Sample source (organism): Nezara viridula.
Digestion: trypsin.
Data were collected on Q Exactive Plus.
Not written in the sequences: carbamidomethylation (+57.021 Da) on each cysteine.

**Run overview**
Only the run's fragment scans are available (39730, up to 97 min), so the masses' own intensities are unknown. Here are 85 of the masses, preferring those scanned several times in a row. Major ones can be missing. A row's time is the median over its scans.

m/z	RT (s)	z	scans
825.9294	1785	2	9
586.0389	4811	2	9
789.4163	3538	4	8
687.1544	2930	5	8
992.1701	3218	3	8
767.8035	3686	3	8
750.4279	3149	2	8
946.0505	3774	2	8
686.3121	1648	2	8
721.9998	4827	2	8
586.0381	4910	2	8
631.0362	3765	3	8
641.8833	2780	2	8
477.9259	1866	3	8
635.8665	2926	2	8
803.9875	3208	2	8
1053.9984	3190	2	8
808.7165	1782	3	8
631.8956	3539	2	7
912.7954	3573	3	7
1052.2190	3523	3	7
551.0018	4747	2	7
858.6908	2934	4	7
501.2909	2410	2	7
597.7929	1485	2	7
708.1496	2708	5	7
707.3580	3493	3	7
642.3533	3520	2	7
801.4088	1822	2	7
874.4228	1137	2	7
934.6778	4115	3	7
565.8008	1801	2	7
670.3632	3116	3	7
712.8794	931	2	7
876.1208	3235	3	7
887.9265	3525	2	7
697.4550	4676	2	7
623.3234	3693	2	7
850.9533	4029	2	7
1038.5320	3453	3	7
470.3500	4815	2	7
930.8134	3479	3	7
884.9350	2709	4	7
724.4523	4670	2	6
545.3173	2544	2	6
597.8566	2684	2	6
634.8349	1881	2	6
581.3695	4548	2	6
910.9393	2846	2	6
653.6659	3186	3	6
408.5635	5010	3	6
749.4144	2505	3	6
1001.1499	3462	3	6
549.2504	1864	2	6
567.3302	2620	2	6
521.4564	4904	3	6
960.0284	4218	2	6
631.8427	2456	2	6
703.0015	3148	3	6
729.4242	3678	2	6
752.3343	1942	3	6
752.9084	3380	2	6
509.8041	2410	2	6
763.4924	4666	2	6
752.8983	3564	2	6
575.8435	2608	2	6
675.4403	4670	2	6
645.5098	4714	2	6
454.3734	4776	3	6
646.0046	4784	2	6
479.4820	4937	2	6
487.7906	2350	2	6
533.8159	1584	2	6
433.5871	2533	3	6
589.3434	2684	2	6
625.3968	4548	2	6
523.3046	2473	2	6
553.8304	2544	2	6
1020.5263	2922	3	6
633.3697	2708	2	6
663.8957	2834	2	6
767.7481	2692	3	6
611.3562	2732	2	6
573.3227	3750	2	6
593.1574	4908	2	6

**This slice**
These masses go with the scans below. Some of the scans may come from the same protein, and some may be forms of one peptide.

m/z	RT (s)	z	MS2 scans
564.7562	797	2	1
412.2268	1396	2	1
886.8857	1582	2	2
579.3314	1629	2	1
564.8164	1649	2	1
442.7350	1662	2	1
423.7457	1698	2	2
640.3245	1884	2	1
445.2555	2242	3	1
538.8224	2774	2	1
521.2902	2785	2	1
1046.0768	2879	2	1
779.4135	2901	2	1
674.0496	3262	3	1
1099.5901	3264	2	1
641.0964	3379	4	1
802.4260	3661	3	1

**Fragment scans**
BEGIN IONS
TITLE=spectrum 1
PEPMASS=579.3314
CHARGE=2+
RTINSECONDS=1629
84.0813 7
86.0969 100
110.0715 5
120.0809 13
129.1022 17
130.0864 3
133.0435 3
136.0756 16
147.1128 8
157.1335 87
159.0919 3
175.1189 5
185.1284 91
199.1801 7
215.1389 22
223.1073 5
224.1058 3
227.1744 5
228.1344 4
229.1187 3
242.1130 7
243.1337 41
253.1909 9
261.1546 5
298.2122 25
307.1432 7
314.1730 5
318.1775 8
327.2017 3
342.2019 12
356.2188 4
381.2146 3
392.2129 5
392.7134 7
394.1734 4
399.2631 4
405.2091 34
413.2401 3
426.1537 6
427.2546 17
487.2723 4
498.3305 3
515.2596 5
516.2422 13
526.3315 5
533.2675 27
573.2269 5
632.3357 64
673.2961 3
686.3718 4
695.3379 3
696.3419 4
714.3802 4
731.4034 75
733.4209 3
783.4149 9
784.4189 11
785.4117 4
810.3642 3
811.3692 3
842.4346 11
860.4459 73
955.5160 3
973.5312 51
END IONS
Labelled peaks: 147.1128 -> y1 +K; 261.1546 -> y2 +N; 318.1775 -> y3 +G; 405.2091 -> y4 +S; 533.2675 -> y5 +Q; 632.3357 -> y6 +V; 731.4034 -> y7 +V; 860.4459 -> y8 +E; 973.5312 -> y9 +L; 487.2723 -> y9++; 185.1284 -> b2 +AL; 298.2122 -> b3 +L; 427.2546 -> b4 +E; 129.1022 -> y1-H2O; 130.0864 -> y1-NH3; 515.2596 -> y5-H2O; 516.2422 -> y5-NH3; 714.3802 -> y7-NH3; 842.4346 -> y8-H2O; 955.5160 -> y9-H2O; 157.1335 -> a2; 399.2631 -> a4; 199.1801 -> int LL-CO; 215.1389 -> int LE-CO; 227.1744 -> int LL; 228.1344 -> int VQ; 229.1187 -> int EV; 243.1337 -> int LE; 327.2017 -> int VVQ; 342.2019 -> int LEV; 356.2188 -> int LLE; 84.0813 -> immonium K-NH3; 86.0969 -> immonium L/I
Putative peptide: ALLEVVQSGNK
Confidence in the match: almost certain
Runners-up: none
Protein: Proteasome subunit alpha type (NEZAVI_LOCUS2555, A0A9P0E812)

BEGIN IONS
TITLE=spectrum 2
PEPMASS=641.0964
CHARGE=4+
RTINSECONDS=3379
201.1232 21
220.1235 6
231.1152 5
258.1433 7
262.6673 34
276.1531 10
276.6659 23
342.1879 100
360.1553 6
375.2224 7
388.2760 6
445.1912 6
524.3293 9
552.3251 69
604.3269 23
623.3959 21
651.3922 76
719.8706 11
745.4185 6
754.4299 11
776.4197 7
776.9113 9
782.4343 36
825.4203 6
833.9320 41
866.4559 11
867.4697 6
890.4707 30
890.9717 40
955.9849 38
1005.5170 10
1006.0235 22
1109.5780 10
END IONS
Labelled peaks: 276.1531 -> y2 +EK; 375.2224 -> y3 +V; 604.3269 -> y5 +TQ; 866.4559 -> y7 +YV; 1109.5780 -> y9 +DK; 719.8706 -> y12++ +DTI; 776.4197 -> y13++ +L; 833.9320 -> y14++ +D; 890.4707 -> y15++ +L; 955.9849 -> y16++ +M; 1005.5170 -> y17++ +V; 342.1879 -> b3 +RGQ; 220.1235 -> b4++ +P; 552.3251 -> b5 +L; 276.6659 -> b5++; 651.3922 -> b6 +V; 782.4343 -> b7 +M; 258.1433 -> y2-H2O; 825.4203 -> y14-NH3++; 524.3293 -> a5; 623.3959 -> a6; 201.1232 -> int VT; 231.1152 -> int VM; 360.1553 -> int MLD; 445.1912 -> int DLDT; 890.9717 -> y15++ iso1; 1006.0235 -> y17++ iso1
Putative peptide: RGQPLVMLDLDTIDKYVTQVEK
Confidence in the match: almost certain
Runners-up: none
Protein: Proteasome subunit alpha type (NEZAVI_LOCUS2555, A0A9P0E812)

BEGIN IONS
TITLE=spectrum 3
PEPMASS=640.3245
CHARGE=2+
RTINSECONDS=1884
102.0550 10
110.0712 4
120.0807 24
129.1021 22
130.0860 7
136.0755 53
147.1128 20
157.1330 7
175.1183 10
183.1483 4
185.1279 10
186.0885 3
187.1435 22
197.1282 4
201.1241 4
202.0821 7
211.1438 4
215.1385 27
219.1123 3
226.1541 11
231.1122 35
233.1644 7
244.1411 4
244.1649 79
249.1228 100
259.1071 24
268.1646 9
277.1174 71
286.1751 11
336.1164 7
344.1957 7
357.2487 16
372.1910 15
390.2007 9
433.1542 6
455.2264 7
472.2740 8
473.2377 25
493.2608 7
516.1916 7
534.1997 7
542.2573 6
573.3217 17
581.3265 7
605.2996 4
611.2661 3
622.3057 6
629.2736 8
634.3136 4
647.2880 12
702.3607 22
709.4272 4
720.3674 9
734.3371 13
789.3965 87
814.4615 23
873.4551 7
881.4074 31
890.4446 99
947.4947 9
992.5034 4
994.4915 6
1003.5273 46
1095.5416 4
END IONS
Labelled peaks: 147.1128 -> y1 +K; 244.1649 -> y2 +P; 357.2487 -> y3 +L; 472.2740 -> y4 +D; 573.3217 -> y5 +T; 702.3607 -> y6 +E; 789.3965 -> y7 +S; 890.4446 -> y8 +T; 1003.5273 -> y9 +L; 277.1174 -> b2 +EF; 390.2007 -> b3 +L; 129.1021 -> y1-H2O; 130.0860 -> y1-NH3; 226.1541 -> y2-H2O; 493.2608 -> y9-H2O++; 259.1071 -> b2-H2O; 372.1910 -> b3-H2O; 473.2377 -> b4-H2O; 102.0550 -> a1; 249.1228 -> a2; 183.1483 -> int LP-CO; 187.1435 -> int LT-CO; 197.1282 -> int LT-H2O; 211.1438 -> int LP; 215.1385 -> int LT; 433.1542 -> int SETD; 120.0807 -> immonium F
Putative peptide: EFLTSETDLPK
Confidence in the match: almost certain
Runners-up: none
Protein: PX domain-containing protein (NEZAVI_LOCUS3861, A0A9P0H3R9)

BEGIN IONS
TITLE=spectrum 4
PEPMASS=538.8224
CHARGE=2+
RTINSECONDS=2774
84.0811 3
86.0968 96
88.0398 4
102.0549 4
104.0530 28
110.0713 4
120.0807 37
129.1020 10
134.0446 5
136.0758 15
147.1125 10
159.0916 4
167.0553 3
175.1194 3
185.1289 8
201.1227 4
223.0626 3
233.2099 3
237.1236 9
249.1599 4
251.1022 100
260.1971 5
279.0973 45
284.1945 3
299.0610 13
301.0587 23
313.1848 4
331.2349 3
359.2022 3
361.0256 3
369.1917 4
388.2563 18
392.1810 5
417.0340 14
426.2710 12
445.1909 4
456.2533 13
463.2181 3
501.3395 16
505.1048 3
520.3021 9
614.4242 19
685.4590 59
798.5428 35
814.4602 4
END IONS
Labelled peaks: 147.1125 -> y1 +K; 260.1971 -> y2 +I; 331.2349 -> y3 +A; 388.2563 -> y4 +G; 501.3395 -> y5 +I; 614.4242 -> y6 +L; 685.4590 -> y7 +A; 798.5428 -> y8 +I; 279.0973 -> b2 +DY; 392.1810 -> b3 +I; 463.2181 -> b4 +A; 129.1020 -> y1-H2O; 88.0398 -> a1; 251.1022 -> a2; 185.1289 -> int IA; 284.1945 -> int LIG; 84.0811 -> immonium K-NH3; 86.0968 -> immonium L/I; 136.0758 -> immonium Y
Putative peptide: DYIALIGAIK
Confidence in the match: almost certain
Runners-up: none
Protein: PX domain-containing protein (NEZAVI_LOCUS3861, A0A9P0H3R9)

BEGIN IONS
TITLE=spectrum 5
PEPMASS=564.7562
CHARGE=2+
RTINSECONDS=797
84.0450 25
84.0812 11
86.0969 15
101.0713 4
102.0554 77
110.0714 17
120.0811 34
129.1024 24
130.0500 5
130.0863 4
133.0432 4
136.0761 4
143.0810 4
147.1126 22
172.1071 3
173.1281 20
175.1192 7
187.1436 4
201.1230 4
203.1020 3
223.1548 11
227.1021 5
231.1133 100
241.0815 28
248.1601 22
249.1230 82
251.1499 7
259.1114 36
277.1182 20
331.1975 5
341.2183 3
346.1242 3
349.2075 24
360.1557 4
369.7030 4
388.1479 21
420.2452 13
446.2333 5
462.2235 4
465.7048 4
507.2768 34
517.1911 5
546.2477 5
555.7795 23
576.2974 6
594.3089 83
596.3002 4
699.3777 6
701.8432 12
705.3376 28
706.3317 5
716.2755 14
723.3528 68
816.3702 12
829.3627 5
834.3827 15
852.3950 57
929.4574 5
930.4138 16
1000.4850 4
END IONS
Labelled peaks: 147.1126 -> y1 +K; 248.1601 -> y2 +T; 349.2075 -> y3 +T; 420.2452 -> y4 +A; 507.2768 -> y5 +S; 594.3089 -> y6 +S; 723.3528 -> y7 +E; 852.3950 -> y8 +E; 277.1182 -> b2 +EF; 129.1024 -> y1-H2O; 130.0863 -> y1-NH3; 331.1975 -> y3-H2O; 576.2974 -> y6-H2O; 705.3376 -> y7-H2O; 706.3317 -> y7-NH3; 834.3827 -> y8-H2O; 388.1479 -> b3-H2O; 517.1911 -> b4-H2O; 102.0554 -> a1; 249.1230 -> a2; 203.1020 -> int TT; 346.1242 -> int EES; 84.0450 -> immonium E-H2O; 84.0812 -> immonium K-NH3; 120.0811 -> immonium F
Putative peptide: EFEESSATTK
Confidence in the match: almost certain
Runners-up: none
Protein: Actin-related protein 2/3 complex subunit (NEZAVI_LOCUS11128, A0A9P0MRS9)

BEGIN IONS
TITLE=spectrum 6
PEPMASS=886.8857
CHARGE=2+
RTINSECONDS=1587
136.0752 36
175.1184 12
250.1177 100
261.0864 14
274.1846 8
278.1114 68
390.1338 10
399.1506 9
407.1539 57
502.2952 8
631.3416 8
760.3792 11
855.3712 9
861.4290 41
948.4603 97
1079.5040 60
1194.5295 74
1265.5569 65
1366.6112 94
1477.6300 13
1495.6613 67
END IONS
Labelled peaks: 175.1184 -> y1 +R; 274.1846 -> y2 +V; 502.2952 -> y4 +EV; 631.3416 -> y5 +E; 760.3792 -> y6 +E; 861.4290 -> y7 +T; 948.4603 -> y8 +S; 1079.5040 -> y9 +M; 1194.5295 -> y10 +D; 1265.5569 -> y11 +A; 1366.6112 -> y12 +T; 1495.6613 -> y13 +E; 278.1114 -> b2 +NY; 407.1539 -> b3 +E; 1477.6300 -> y13-H2O; 261.0864 -> b2-NH3; 390.1338 -> b3-NH3; 250.1177 -> a2; 136.0752 -> immonium Y
Putative peptide: NYETADMSTEEEVVR
Confidence in the match: almost certain
Runners-up: none
Protein: Proteasome subunit alpha type (NEZAVI_LOCUS2555, A0A9P0E812)

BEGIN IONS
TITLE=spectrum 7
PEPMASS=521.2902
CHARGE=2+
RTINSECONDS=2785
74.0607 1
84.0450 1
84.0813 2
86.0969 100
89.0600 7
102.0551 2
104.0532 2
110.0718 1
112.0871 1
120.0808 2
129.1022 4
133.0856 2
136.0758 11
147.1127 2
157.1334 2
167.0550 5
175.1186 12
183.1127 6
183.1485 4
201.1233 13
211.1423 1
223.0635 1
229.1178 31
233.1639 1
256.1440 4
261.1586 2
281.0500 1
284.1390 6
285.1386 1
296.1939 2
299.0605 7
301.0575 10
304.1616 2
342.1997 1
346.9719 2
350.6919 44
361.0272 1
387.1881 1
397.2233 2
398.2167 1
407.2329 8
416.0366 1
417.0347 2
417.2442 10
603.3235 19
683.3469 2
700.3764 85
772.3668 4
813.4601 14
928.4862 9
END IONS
Labelled peaks: 175.1186 -> y1 +R; 304.1616 -> y2 +E; 417.2442 -> y3 +I; 603.3235 -> y4 +W; 700.3764 -> y5 +P; 350.6919 -> y5++; 813.4601 -> y6 +L; 407.2329 -> y6++; 928.4862 -> y7 +D; 229.1178 -> b2 +LD; 342.1997 -> b3 +L; 683.3469 -> y5-NH3; 201.1233 -> a2; 183.1485 -> int LP-CO; 211.1423 -> int LP; 256.1440 -> int PW-CO; 284.1390 -> int PW; 397.2233 -> int LPW; 84.0450 -> immonium E-H2O; 86.0969 -> immonium L/I; 102.0551 -> immonium E; 112.0871 -> immonium R-NH3
Putative peptide: LDLPWIER
Confidence in the match: almost certain
Runners-up: none
Protein: Uncharacterized protein (NEZAVI_LOCUS7364, A0A9P0H929)

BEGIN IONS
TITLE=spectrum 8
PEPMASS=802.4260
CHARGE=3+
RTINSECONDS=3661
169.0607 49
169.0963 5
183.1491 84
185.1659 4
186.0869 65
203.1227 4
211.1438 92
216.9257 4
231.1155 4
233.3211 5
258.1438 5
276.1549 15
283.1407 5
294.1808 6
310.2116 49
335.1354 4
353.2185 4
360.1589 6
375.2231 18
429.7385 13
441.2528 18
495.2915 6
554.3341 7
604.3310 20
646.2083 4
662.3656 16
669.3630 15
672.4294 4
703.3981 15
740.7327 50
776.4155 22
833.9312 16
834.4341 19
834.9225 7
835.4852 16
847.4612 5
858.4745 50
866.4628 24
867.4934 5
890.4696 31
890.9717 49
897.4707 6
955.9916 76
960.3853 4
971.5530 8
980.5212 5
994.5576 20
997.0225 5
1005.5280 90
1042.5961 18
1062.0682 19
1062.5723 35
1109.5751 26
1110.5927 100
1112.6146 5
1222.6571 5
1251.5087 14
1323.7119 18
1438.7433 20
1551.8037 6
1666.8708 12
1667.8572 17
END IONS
Relative to scan 2, the neutral mass is about 156.10 Da lighter. The peaks in common include scan 2's y5, y7, y9, y13++, y14++, y15++, y16++ and y17++. Shifted by that mass: scan 2's b3 to 186.0869 (b2 here), b6 to 495.2915 (b5 here).
Labelled peaks: 276.1549 -> y2 +EK; 375.2231 -> y3 +V; 604.3310 -> y5 +TQ; 703.3981 -> y6 +V; 866.4628 -> y7 +Y; 994.5576 -> y8 +K; 1109.5751 -> y9 +D; 1222.6571 -> y10 +I; 1323.7119 -> y11 +T; 662.3656 -> y11++; 1438.7433 -> y12 +D; 776.4155 -> y13++ +L; 1666.8708 -> y14 +D; 833.9312 -> y14++; 890.4696 -> y15++ +L; 955.9916 -> y16++ +M; 1005.5280 -> y17++ +V; 1062.0682 -> y18++ +L; 1110.5927 -> y19++ +P; 740.7327 -> y19+++; 186.0869 -> b2 +GQ; 283.1407 -> b3 +P; 495.2915 -> b5 +LV; 258.1438 -> y2-H2O; 997.0225 -> y17-NH3++; 169.0607 -> b2-NH3; 183.1491 -> int PL-CO; 203.1227 -> int VM-CO; 211.1438 -> int PL; 231.1155 -> int VM; 310.2116 -> int PLV; 360.1589 -> int MLD; 441.2528 -> int PLVM; 554.3341 -> int PLVML; 669.3630 -> int PLVMLD; 834.4341 -> y14++ iso1; 890.9717 -> y15++ iso1; 1062.5723 -> y18++ iso1
Putative peptide: GQPLVMLDLDTIDKYVTQVEK
Confidence in the match: almost certain
Runners-up: none
Protein: Proteasome subunit alpha type (NEZAVI_LOCUS2555, A0A9P0E812)

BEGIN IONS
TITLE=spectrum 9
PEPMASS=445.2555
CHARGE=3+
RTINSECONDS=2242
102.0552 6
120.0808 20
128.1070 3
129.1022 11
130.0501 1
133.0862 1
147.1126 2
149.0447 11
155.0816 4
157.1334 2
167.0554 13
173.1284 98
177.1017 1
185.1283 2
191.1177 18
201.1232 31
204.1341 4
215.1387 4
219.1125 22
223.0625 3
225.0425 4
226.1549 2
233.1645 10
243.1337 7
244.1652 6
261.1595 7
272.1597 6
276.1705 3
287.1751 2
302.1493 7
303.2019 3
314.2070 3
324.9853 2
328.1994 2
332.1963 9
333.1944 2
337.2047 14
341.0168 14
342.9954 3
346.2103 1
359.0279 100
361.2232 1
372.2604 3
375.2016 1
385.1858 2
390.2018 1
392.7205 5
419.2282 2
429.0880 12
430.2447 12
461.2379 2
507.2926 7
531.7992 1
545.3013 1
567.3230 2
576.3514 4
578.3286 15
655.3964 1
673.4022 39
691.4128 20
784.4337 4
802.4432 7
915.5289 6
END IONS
Labelled peaks: 147.1126 -> y1 +K; 244.1652 -> y2 +P; 372.2604 -> y3 +K; 576.3514 -> y5 +GF; 673.4022 -> y6 +P; 337.2047 -> y6++; 802.4432 -> y7 +E; 915.5289 -> y8 +L; 531.7992 -> y9++ +F; 567.3230 -> y10++ +A; 201.1232 -> b2 +SL; 272.1597 -> b3 +A; 419.2282 -> b4 +F; 129.1022 -> y1-H2O; 226.1549 -> y2-H2O; 784.4337 -> y7-H2O; 392.7205 -> y7-H2O++; 173.1284 -> a2; 155.0816 -> int PG; 157.1334 -> int LA-CO; 185.1283 -> int LA; 191.1177 -> int AF-CO; 215.1387 -> int LE-CO; 219.1125 -> int AF; 233.1645 -> int FL-CO; 243.1337 -> int LE; 261.1595 -> int FL; 276.1705 -> int FK; 302.1493 -> int PGF; 332.1963 -> int LAF; 333.1944 -> int GFK; 390.2018 -> int FLE; 430.2447 -> int PGFK; 461.2379 -> int AFLE; 102.0552 -> immonium E; 120.0808 -> immonium F
Putative peptide: SLAFLEPGFKPK
Confidence in the match: almost certain
Runners-up: none
Protein: Uncharacterized protein (NEZAVI_LOCUS7364, A0A9P0H929)

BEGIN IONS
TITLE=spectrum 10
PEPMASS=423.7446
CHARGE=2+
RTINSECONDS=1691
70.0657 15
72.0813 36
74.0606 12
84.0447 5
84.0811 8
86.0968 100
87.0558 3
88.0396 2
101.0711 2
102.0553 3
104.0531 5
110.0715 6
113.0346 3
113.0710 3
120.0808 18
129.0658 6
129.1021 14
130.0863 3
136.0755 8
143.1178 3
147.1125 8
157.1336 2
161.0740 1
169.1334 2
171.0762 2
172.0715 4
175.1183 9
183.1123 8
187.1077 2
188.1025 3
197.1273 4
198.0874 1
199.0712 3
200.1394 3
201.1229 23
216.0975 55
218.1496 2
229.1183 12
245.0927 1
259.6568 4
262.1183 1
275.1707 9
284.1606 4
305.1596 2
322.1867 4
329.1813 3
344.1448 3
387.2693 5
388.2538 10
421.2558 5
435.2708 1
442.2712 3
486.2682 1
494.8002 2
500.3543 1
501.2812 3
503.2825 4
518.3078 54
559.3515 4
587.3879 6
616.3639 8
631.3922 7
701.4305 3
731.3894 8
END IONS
Labelled peaks: 175.1183 -> y1 +R; 322.1867 -> y2 +F; 421.2558 -> y3 +V; 518.3078 -> y4 +P; 259.6568 -> y4++; 631.3922 -> y5 +I; 216.0975 -> b2 +TN; 329.1813 -> b3 +I; 305.1596 -> y2-NH3; 501.2812 -> y4-NH3; 198.0874 -> b2-H2O; 199.0712 -> b2-NH3; 74.0606 -> a1; 188.1025 -> a2; 169.1334 -> int PV-CO; 197.1273 -> int PV; 70.0657 -> immonium P; 72.0813 -> immonium V; 86.0968 -> immonium L/I; 87.0558 -> immonium N; 120.0808 -> immonium F
Putative peptide: TNIPVFR
Confidence in the match: almost certain
Runners-up: none
Protein: PX domain-containing protein (NEZAVI_LOCUS3861, A0A9P0H3R9)
Likely also present: LDLDIGAK, 2+, precursor 422.74. Ions: 147.1125 -> y1; 218.1496 -> y2; 229.1183 -> b2; 275.1707 -> y3; 388.2538 -> y4; 503.2825 -> y5; 616.3639 -> y6; 731.3894 -> y7

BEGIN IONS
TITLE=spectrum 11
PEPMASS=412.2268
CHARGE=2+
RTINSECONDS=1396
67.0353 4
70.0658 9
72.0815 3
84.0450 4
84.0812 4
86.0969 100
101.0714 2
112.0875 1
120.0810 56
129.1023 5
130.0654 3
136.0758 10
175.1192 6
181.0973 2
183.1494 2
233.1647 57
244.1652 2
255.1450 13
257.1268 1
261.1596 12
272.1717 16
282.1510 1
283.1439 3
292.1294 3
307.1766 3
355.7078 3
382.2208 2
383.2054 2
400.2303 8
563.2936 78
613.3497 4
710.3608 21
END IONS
Labelled peaks: no assignments
Putative peptide: no reliable match

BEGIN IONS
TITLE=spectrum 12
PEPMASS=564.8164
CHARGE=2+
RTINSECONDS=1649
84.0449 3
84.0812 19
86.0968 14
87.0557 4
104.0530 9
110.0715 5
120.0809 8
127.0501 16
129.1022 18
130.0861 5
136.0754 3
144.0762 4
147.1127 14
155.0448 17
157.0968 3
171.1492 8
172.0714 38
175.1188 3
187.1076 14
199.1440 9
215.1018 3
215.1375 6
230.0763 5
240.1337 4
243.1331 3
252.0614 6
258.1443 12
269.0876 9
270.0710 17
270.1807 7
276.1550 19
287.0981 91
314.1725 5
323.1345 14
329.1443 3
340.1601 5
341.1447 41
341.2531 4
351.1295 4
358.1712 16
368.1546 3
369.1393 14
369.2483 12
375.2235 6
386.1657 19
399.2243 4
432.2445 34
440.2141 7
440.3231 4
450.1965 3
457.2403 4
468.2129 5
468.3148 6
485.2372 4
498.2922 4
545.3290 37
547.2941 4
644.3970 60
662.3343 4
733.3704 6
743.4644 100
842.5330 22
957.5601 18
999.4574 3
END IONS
Labelled peaks: 147.1127 -> y1 +K; 276.1550 -> y2 +E; 375.2235 -> y3 +V; 432.2445 -> y4 +G; 545.3290 -> y5 +L; 644.3970 -> y6 +V; 743.4644 -> y7 +V; 842.5330 -> y8 +V; 957.5601 -> y9 +D; 172.0714 -> b2 +GN; 287.0981 -> b3 +D; 386.1657 -> b4 +V; 485.2372 -> b5 +V; 129.1022 -> y1-H2O; 130.0861 -> y1-NH3; 258.1443 -> y2-H2O; 155.0448 -> b2-NH3; 269.0876 -> b3-H2O; 270.0710 -> b3-NH3; 368.1546 -> b4-H2O; 369.1393 -> b4-NH3; 468.2129 -> b5-NH3; 144.0762 -> a2; 358.1712 -> a4; 457.2403 -> a5; 157.0968 -> int GV; 171.1492 -> int VV-CO; 187.1076 -> int DV-CO; 199.1440 -> int VV; 215.1018 -> int DV; 230.0763 -> int ND; 270.1807 -> int VLG; 314.1725 -> int DVV; 329.1443 -> int NDV; 369.2483 -> int VVLG; 399.2243 -> int LGVE; 84.0449 -> immonium E-H2O; 84.0812 -> immonium K-NH3; 86.0968 -> immonium L/I; 87.0557 -> immonium N
Putative peptide: GNDVVVLGVEK
Confidence in the match: almost certain
Runners-up: none
Protein: Proteasome subunit alpha type (NEZAVI_LOCUS2555, A0A9P0E812)

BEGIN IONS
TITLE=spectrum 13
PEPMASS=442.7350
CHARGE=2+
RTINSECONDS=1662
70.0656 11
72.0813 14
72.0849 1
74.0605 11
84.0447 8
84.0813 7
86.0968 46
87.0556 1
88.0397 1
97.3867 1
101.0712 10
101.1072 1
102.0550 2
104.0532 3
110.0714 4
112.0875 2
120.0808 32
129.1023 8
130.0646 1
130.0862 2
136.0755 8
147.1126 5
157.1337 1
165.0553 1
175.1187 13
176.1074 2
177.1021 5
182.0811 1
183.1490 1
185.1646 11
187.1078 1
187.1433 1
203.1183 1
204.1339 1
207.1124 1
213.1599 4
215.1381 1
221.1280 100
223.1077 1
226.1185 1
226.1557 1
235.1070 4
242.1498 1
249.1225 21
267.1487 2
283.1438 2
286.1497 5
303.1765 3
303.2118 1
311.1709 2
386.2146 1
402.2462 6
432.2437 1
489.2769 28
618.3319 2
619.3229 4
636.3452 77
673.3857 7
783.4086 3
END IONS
Labelled peaks: 175.1187 -> y1 +R; 303.1765 -> y2 +Q; 402.2462 -> y3 +V; 489.2769 -> y4 +S; 636.3452 -> y5 +F; 783.4086 -> y6 +F; 249.1225 -> b2 +TF; 286.1497 -> y2-NH3; 618.3319 -> y5-H2O; 619.3229 -> y5-NH3; 74.0605 -> a1; 221.1280 -> a2; 187.1078 -> int SV; 207.1124 -> int FS-CO; 235.1070 -> int FS; 72.0813 -> immonium V; 84.0447 -> immonium Q-NH3; 101.0712 -> immonium Q; 112.0875 -> immonium R-NH3; 120.0808 -> immonium F
Putative peptide: TFFSVQR
Confidence in the match: almost certain
Runners-up: none
Protein: PX domain-containing protein (NEZAVI_LOCUS3861, A0A9P0H3R9)

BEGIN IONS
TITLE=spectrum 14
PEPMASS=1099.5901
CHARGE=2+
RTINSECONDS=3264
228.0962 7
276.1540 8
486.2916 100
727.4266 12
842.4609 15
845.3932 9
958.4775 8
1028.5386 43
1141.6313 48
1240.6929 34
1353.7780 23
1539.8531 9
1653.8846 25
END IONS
Labelled peaks: 276.1540 -> y2 +EK; 486.2916 -> y4 +PL; 727.4266 -> y6 +LQ; 842.4609 -> y7 +D; 1028.5386 -> y8 +W; 1141.6313 -> y9 +I; 1240.6929 -> y10 +V; 1353.7780 -> y11 +L; 1653.8846 -> y14 +DGQ; 845.3932 -> b9; 958.4775 -> b10 +L
Putative peptide: LSTSGVDGQLVIWDLQPLEK
Confidence in the match: highly likely
Runners-up: none
Protein: Actin-related protein 2/3 complex subunit (NEZAVI_LOCUS11128, A0A9P0MRS9)

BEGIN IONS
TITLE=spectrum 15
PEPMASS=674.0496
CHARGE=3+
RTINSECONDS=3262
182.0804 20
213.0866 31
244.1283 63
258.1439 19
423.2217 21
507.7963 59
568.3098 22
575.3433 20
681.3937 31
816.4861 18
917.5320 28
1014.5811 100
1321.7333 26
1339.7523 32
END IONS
Labelled peaks: 575.3433 -> y5; 816.4861 -> y7 +LQ; 917.5320 -> y8 +T; 1014.5811 -> y9 +P; 507.7963 -> y9++; 1339.7523 -> y12 +PDL; 244.1283 -> b3 +SGV; 568.3098 -> b6 +INP; 681.3937 -> b7 +L; 258.1439 -> y2-H2O; 1321.7333 -> y12-H2O; 213.0866 -> int PD; 423.2217 -> int PLPD
Putative peptide: SGVINPLPDLPTLQLSVEK
Confidence in the match: highly likely
Runners-up: none
Protein: PX domain-containing protein (NEZAVI_LOCUS3861, A0A9P0H3R9)

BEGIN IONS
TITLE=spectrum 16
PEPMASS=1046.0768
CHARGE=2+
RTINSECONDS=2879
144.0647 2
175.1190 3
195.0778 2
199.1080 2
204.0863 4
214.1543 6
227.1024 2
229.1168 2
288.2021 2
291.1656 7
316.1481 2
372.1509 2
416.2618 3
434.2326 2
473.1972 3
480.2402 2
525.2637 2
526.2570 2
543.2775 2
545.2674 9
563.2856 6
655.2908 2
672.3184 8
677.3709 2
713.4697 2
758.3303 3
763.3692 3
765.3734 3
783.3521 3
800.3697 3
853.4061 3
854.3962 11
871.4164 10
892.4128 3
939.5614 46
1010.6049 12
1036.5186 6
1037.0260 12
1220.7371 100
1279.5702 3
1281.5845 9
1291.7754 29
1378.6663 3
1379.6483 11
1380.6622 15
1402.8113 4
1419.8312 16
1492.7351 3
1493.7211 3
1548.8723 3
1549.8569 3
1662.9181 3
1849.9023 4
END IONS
Labelled peaks: 175.1190 -> y1 +R; 288.2021 -> y2 +I; 416.2618 -> y3 +Q; 713.4697 -> y6 +LAL; 939.5614 -> y8 +PE; 1010.6049 -> y9 +A; 1220.7371 -> y11 +PL; 1291.7754 -> y12 +A; 1419.8312 -> y13 +Q; 1548.8723 -> y14 +E; 1662.9181 -> y15 +N; 229.1168 -> b2 +LD; 543.2775 -> b5 +VTN; 672.3184 -> b6 +E; 871.4164 -> b8 +QA; 1402.8113 -> y13-NH3; 525.2637 -> b5-H2O; 655.2908 -> b6-NH3; 783.3521 -> b7-NH3; 853.4061 -> b8-H2O; 854.3962 -> b8-NH3; 199.1080 -> int PE-CO; 227.1024 -> int PE; 316.1481 -> int DVT; 372.1509 -> int NEQ; 473.1972 -> int TNEQ
Putative peptide: LDVTNEQAPLAPELALQIR
Confidence in the match: almost certain
Runners-up: none
Protein: Uncharacterized protein (NEZAVI_LOCUS7364, A0A9P0H929)

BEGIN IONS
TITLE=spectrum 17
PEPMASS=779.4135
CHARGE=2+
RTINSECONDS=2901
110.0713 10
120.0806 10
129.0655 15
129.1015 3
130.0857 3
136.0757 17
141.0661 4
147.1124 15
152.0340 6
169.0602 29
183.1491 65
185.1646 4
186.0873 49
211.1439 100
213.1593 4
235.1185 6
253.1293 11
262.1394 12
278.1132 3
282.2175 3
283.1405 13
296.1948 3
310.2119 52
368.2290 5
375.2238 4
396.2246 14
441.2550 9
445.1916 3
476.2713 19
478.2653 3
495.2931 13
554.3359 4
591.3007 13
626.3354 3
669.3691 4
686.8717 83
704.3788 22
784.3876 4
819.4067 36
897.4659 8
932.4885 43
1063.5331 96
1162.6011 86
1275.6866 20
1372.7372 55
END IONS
Relative to scan 8, the neutral mass is about 847.44 Da lighter. The peaks in common include that scan's b2, b3 and b5. Moved by the same mass: scan 8's y8 to 147.1124 (y1 here), y9 to 262.1394 (y2 here), y10 to 375.2238 (y3 here), y11 to 476.2713 (y4 here), y12 to 591.3007 (y5 here).
Labelled peaks: 147.1124 -> y1 +K; 262.1394 -> y2 +D; 375.2238 -> y3 +I; 476.2713 -> y4 +T; 591.3007 -> y5 +D; 704.3788 -> y6 +L; 819.4067 -> y7 +D; 932.4885 -> y8 +L; 1063.5331 -> y9 +M; 1162.6011 -> y10 +V; 1275.6866 -> y11 +L; 1372.7372 -> y12 +P; 686.8717 -> y12++; 186.0873 -> b2 +GQ; 283.1405 -> b3 +P; 396.2246 -> b4 +L; 495.2931 -> b5 +V; 626.3354 -> b6 +M; 129.1015 -> y1-H2O; 130.0857 -> y1-NH3; 169.0602 -> b2-NH3; 478.2653 -> b5-NH3; 368.2290 -> a4; 183.1491 -> int PL-CO; 185.1646 -> int LV-CO; 211.1439 -> int PL; 213.1593 -> int LV; 310.2119 -> int PLV; 441.2550 -> int PLVM; 445.1916 -> int DLDT; 554.3359 -> int PLVML
Putative peptide: GQPLVMLDLDTIDK
Confidence in the match: almost certain
Runners-up: none
Protein: Proteasome subunit alpha type (NEZAVI_LOCUS2555, A0A9P0E812)

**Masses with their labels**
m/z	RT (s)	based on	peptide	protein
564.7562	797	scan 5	EFEESSATTK	Actin-related protein 2/3 complex subunit (A0A9P0MRS9)
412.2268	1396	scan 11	unknown	-
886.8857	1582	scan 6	NYETADMSTEEEVVR	Proteasome subunit alpha type (A0A9P0E812)
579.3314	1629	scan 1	ALLEVVQSGNK	Proteasome subunit alpha type (A0A9P0E812)
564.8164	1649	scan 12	GNDVVVLGVEK	Proteasome subunit alpha type (A0A9P0E812)
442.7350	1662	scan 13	TFFSVQR	PX domain-containing protein (A0A9P0H3R9)
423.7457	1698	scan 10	TNIPVFR	PX domain-containing protein (A0A9P0H3R9)
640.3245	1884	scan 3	EFLTSETDLPK	PX domain-containing protein (A0A9P0H3R9)
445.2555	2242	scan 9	SLAFLEPGFKPK	Uncharacterized protein (A0A9P0H929)
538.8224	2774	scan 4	DYIALIGAIK	PX domain-containing protein (A0A9P0H3R9)
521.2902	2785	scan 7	LDLPWIER	Uncharacterized protein (A0A9P0H929)
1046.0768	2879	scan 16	LDVTNEQAPLAPELALQIR	Uncharacterized protein (A0A9P0H929)
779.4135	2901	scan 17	GQPLVMLDLDTIDK	Proteasome subunit alpha type (A0A9P0E812)
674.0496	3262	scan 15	SGVINPLPDLPTLQLSVEK	PX domain-containing protein (A0A9P0H3R9)
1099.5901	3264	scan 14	LSTSGVDGQLVIWDLQPLEK	Actin-related protein 2/3 complex subunit (A0A9P0MRS9)
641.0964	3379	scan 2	RGQPLVMLDLDTIDKYVTQVEK	Proteasome subunit alpha type (A0A9P0E812)
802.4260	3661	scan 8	GQPLVMLDLDTIDKYVTQVEK	Proteasome subunit alpha type (A0A9P0E812)

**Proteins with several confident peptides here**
- Scans 1, 2, 6, 8, 12 and 17: 6 peptides of Proteasome subunit alpha type (NEZAVI_LOCUS2555, A0A9P0E812). These scans cover residues 40-50, 178-192, 197-207 and 216-237 of its 250 residues.
- Scans 3, 4, 10, 13 and 15: 5 peptides of PX domain-containing protein (NEZAVI_LOCUS3861, A0A9P0H3R9). These scans cover residues 38-56, 126-132, 134-140, 220-230 and 356-365 of its 480 residues.
- Scans 5 and 14: 2 peptides of Actin-related protein 2/3 complex subunit (NEZAVI_LOCUS11128, A0A9P0MRS9). These scans cover residues 177-186 and 346-365 of its 372 residues.
- Scans 7, 9 and 16: 3 peptides of Uncharacterized protein (NEZAVI_LOCUS7364, A0A9P0H929). These scans cover residues 66-92 and 213-224 of its 299 residues.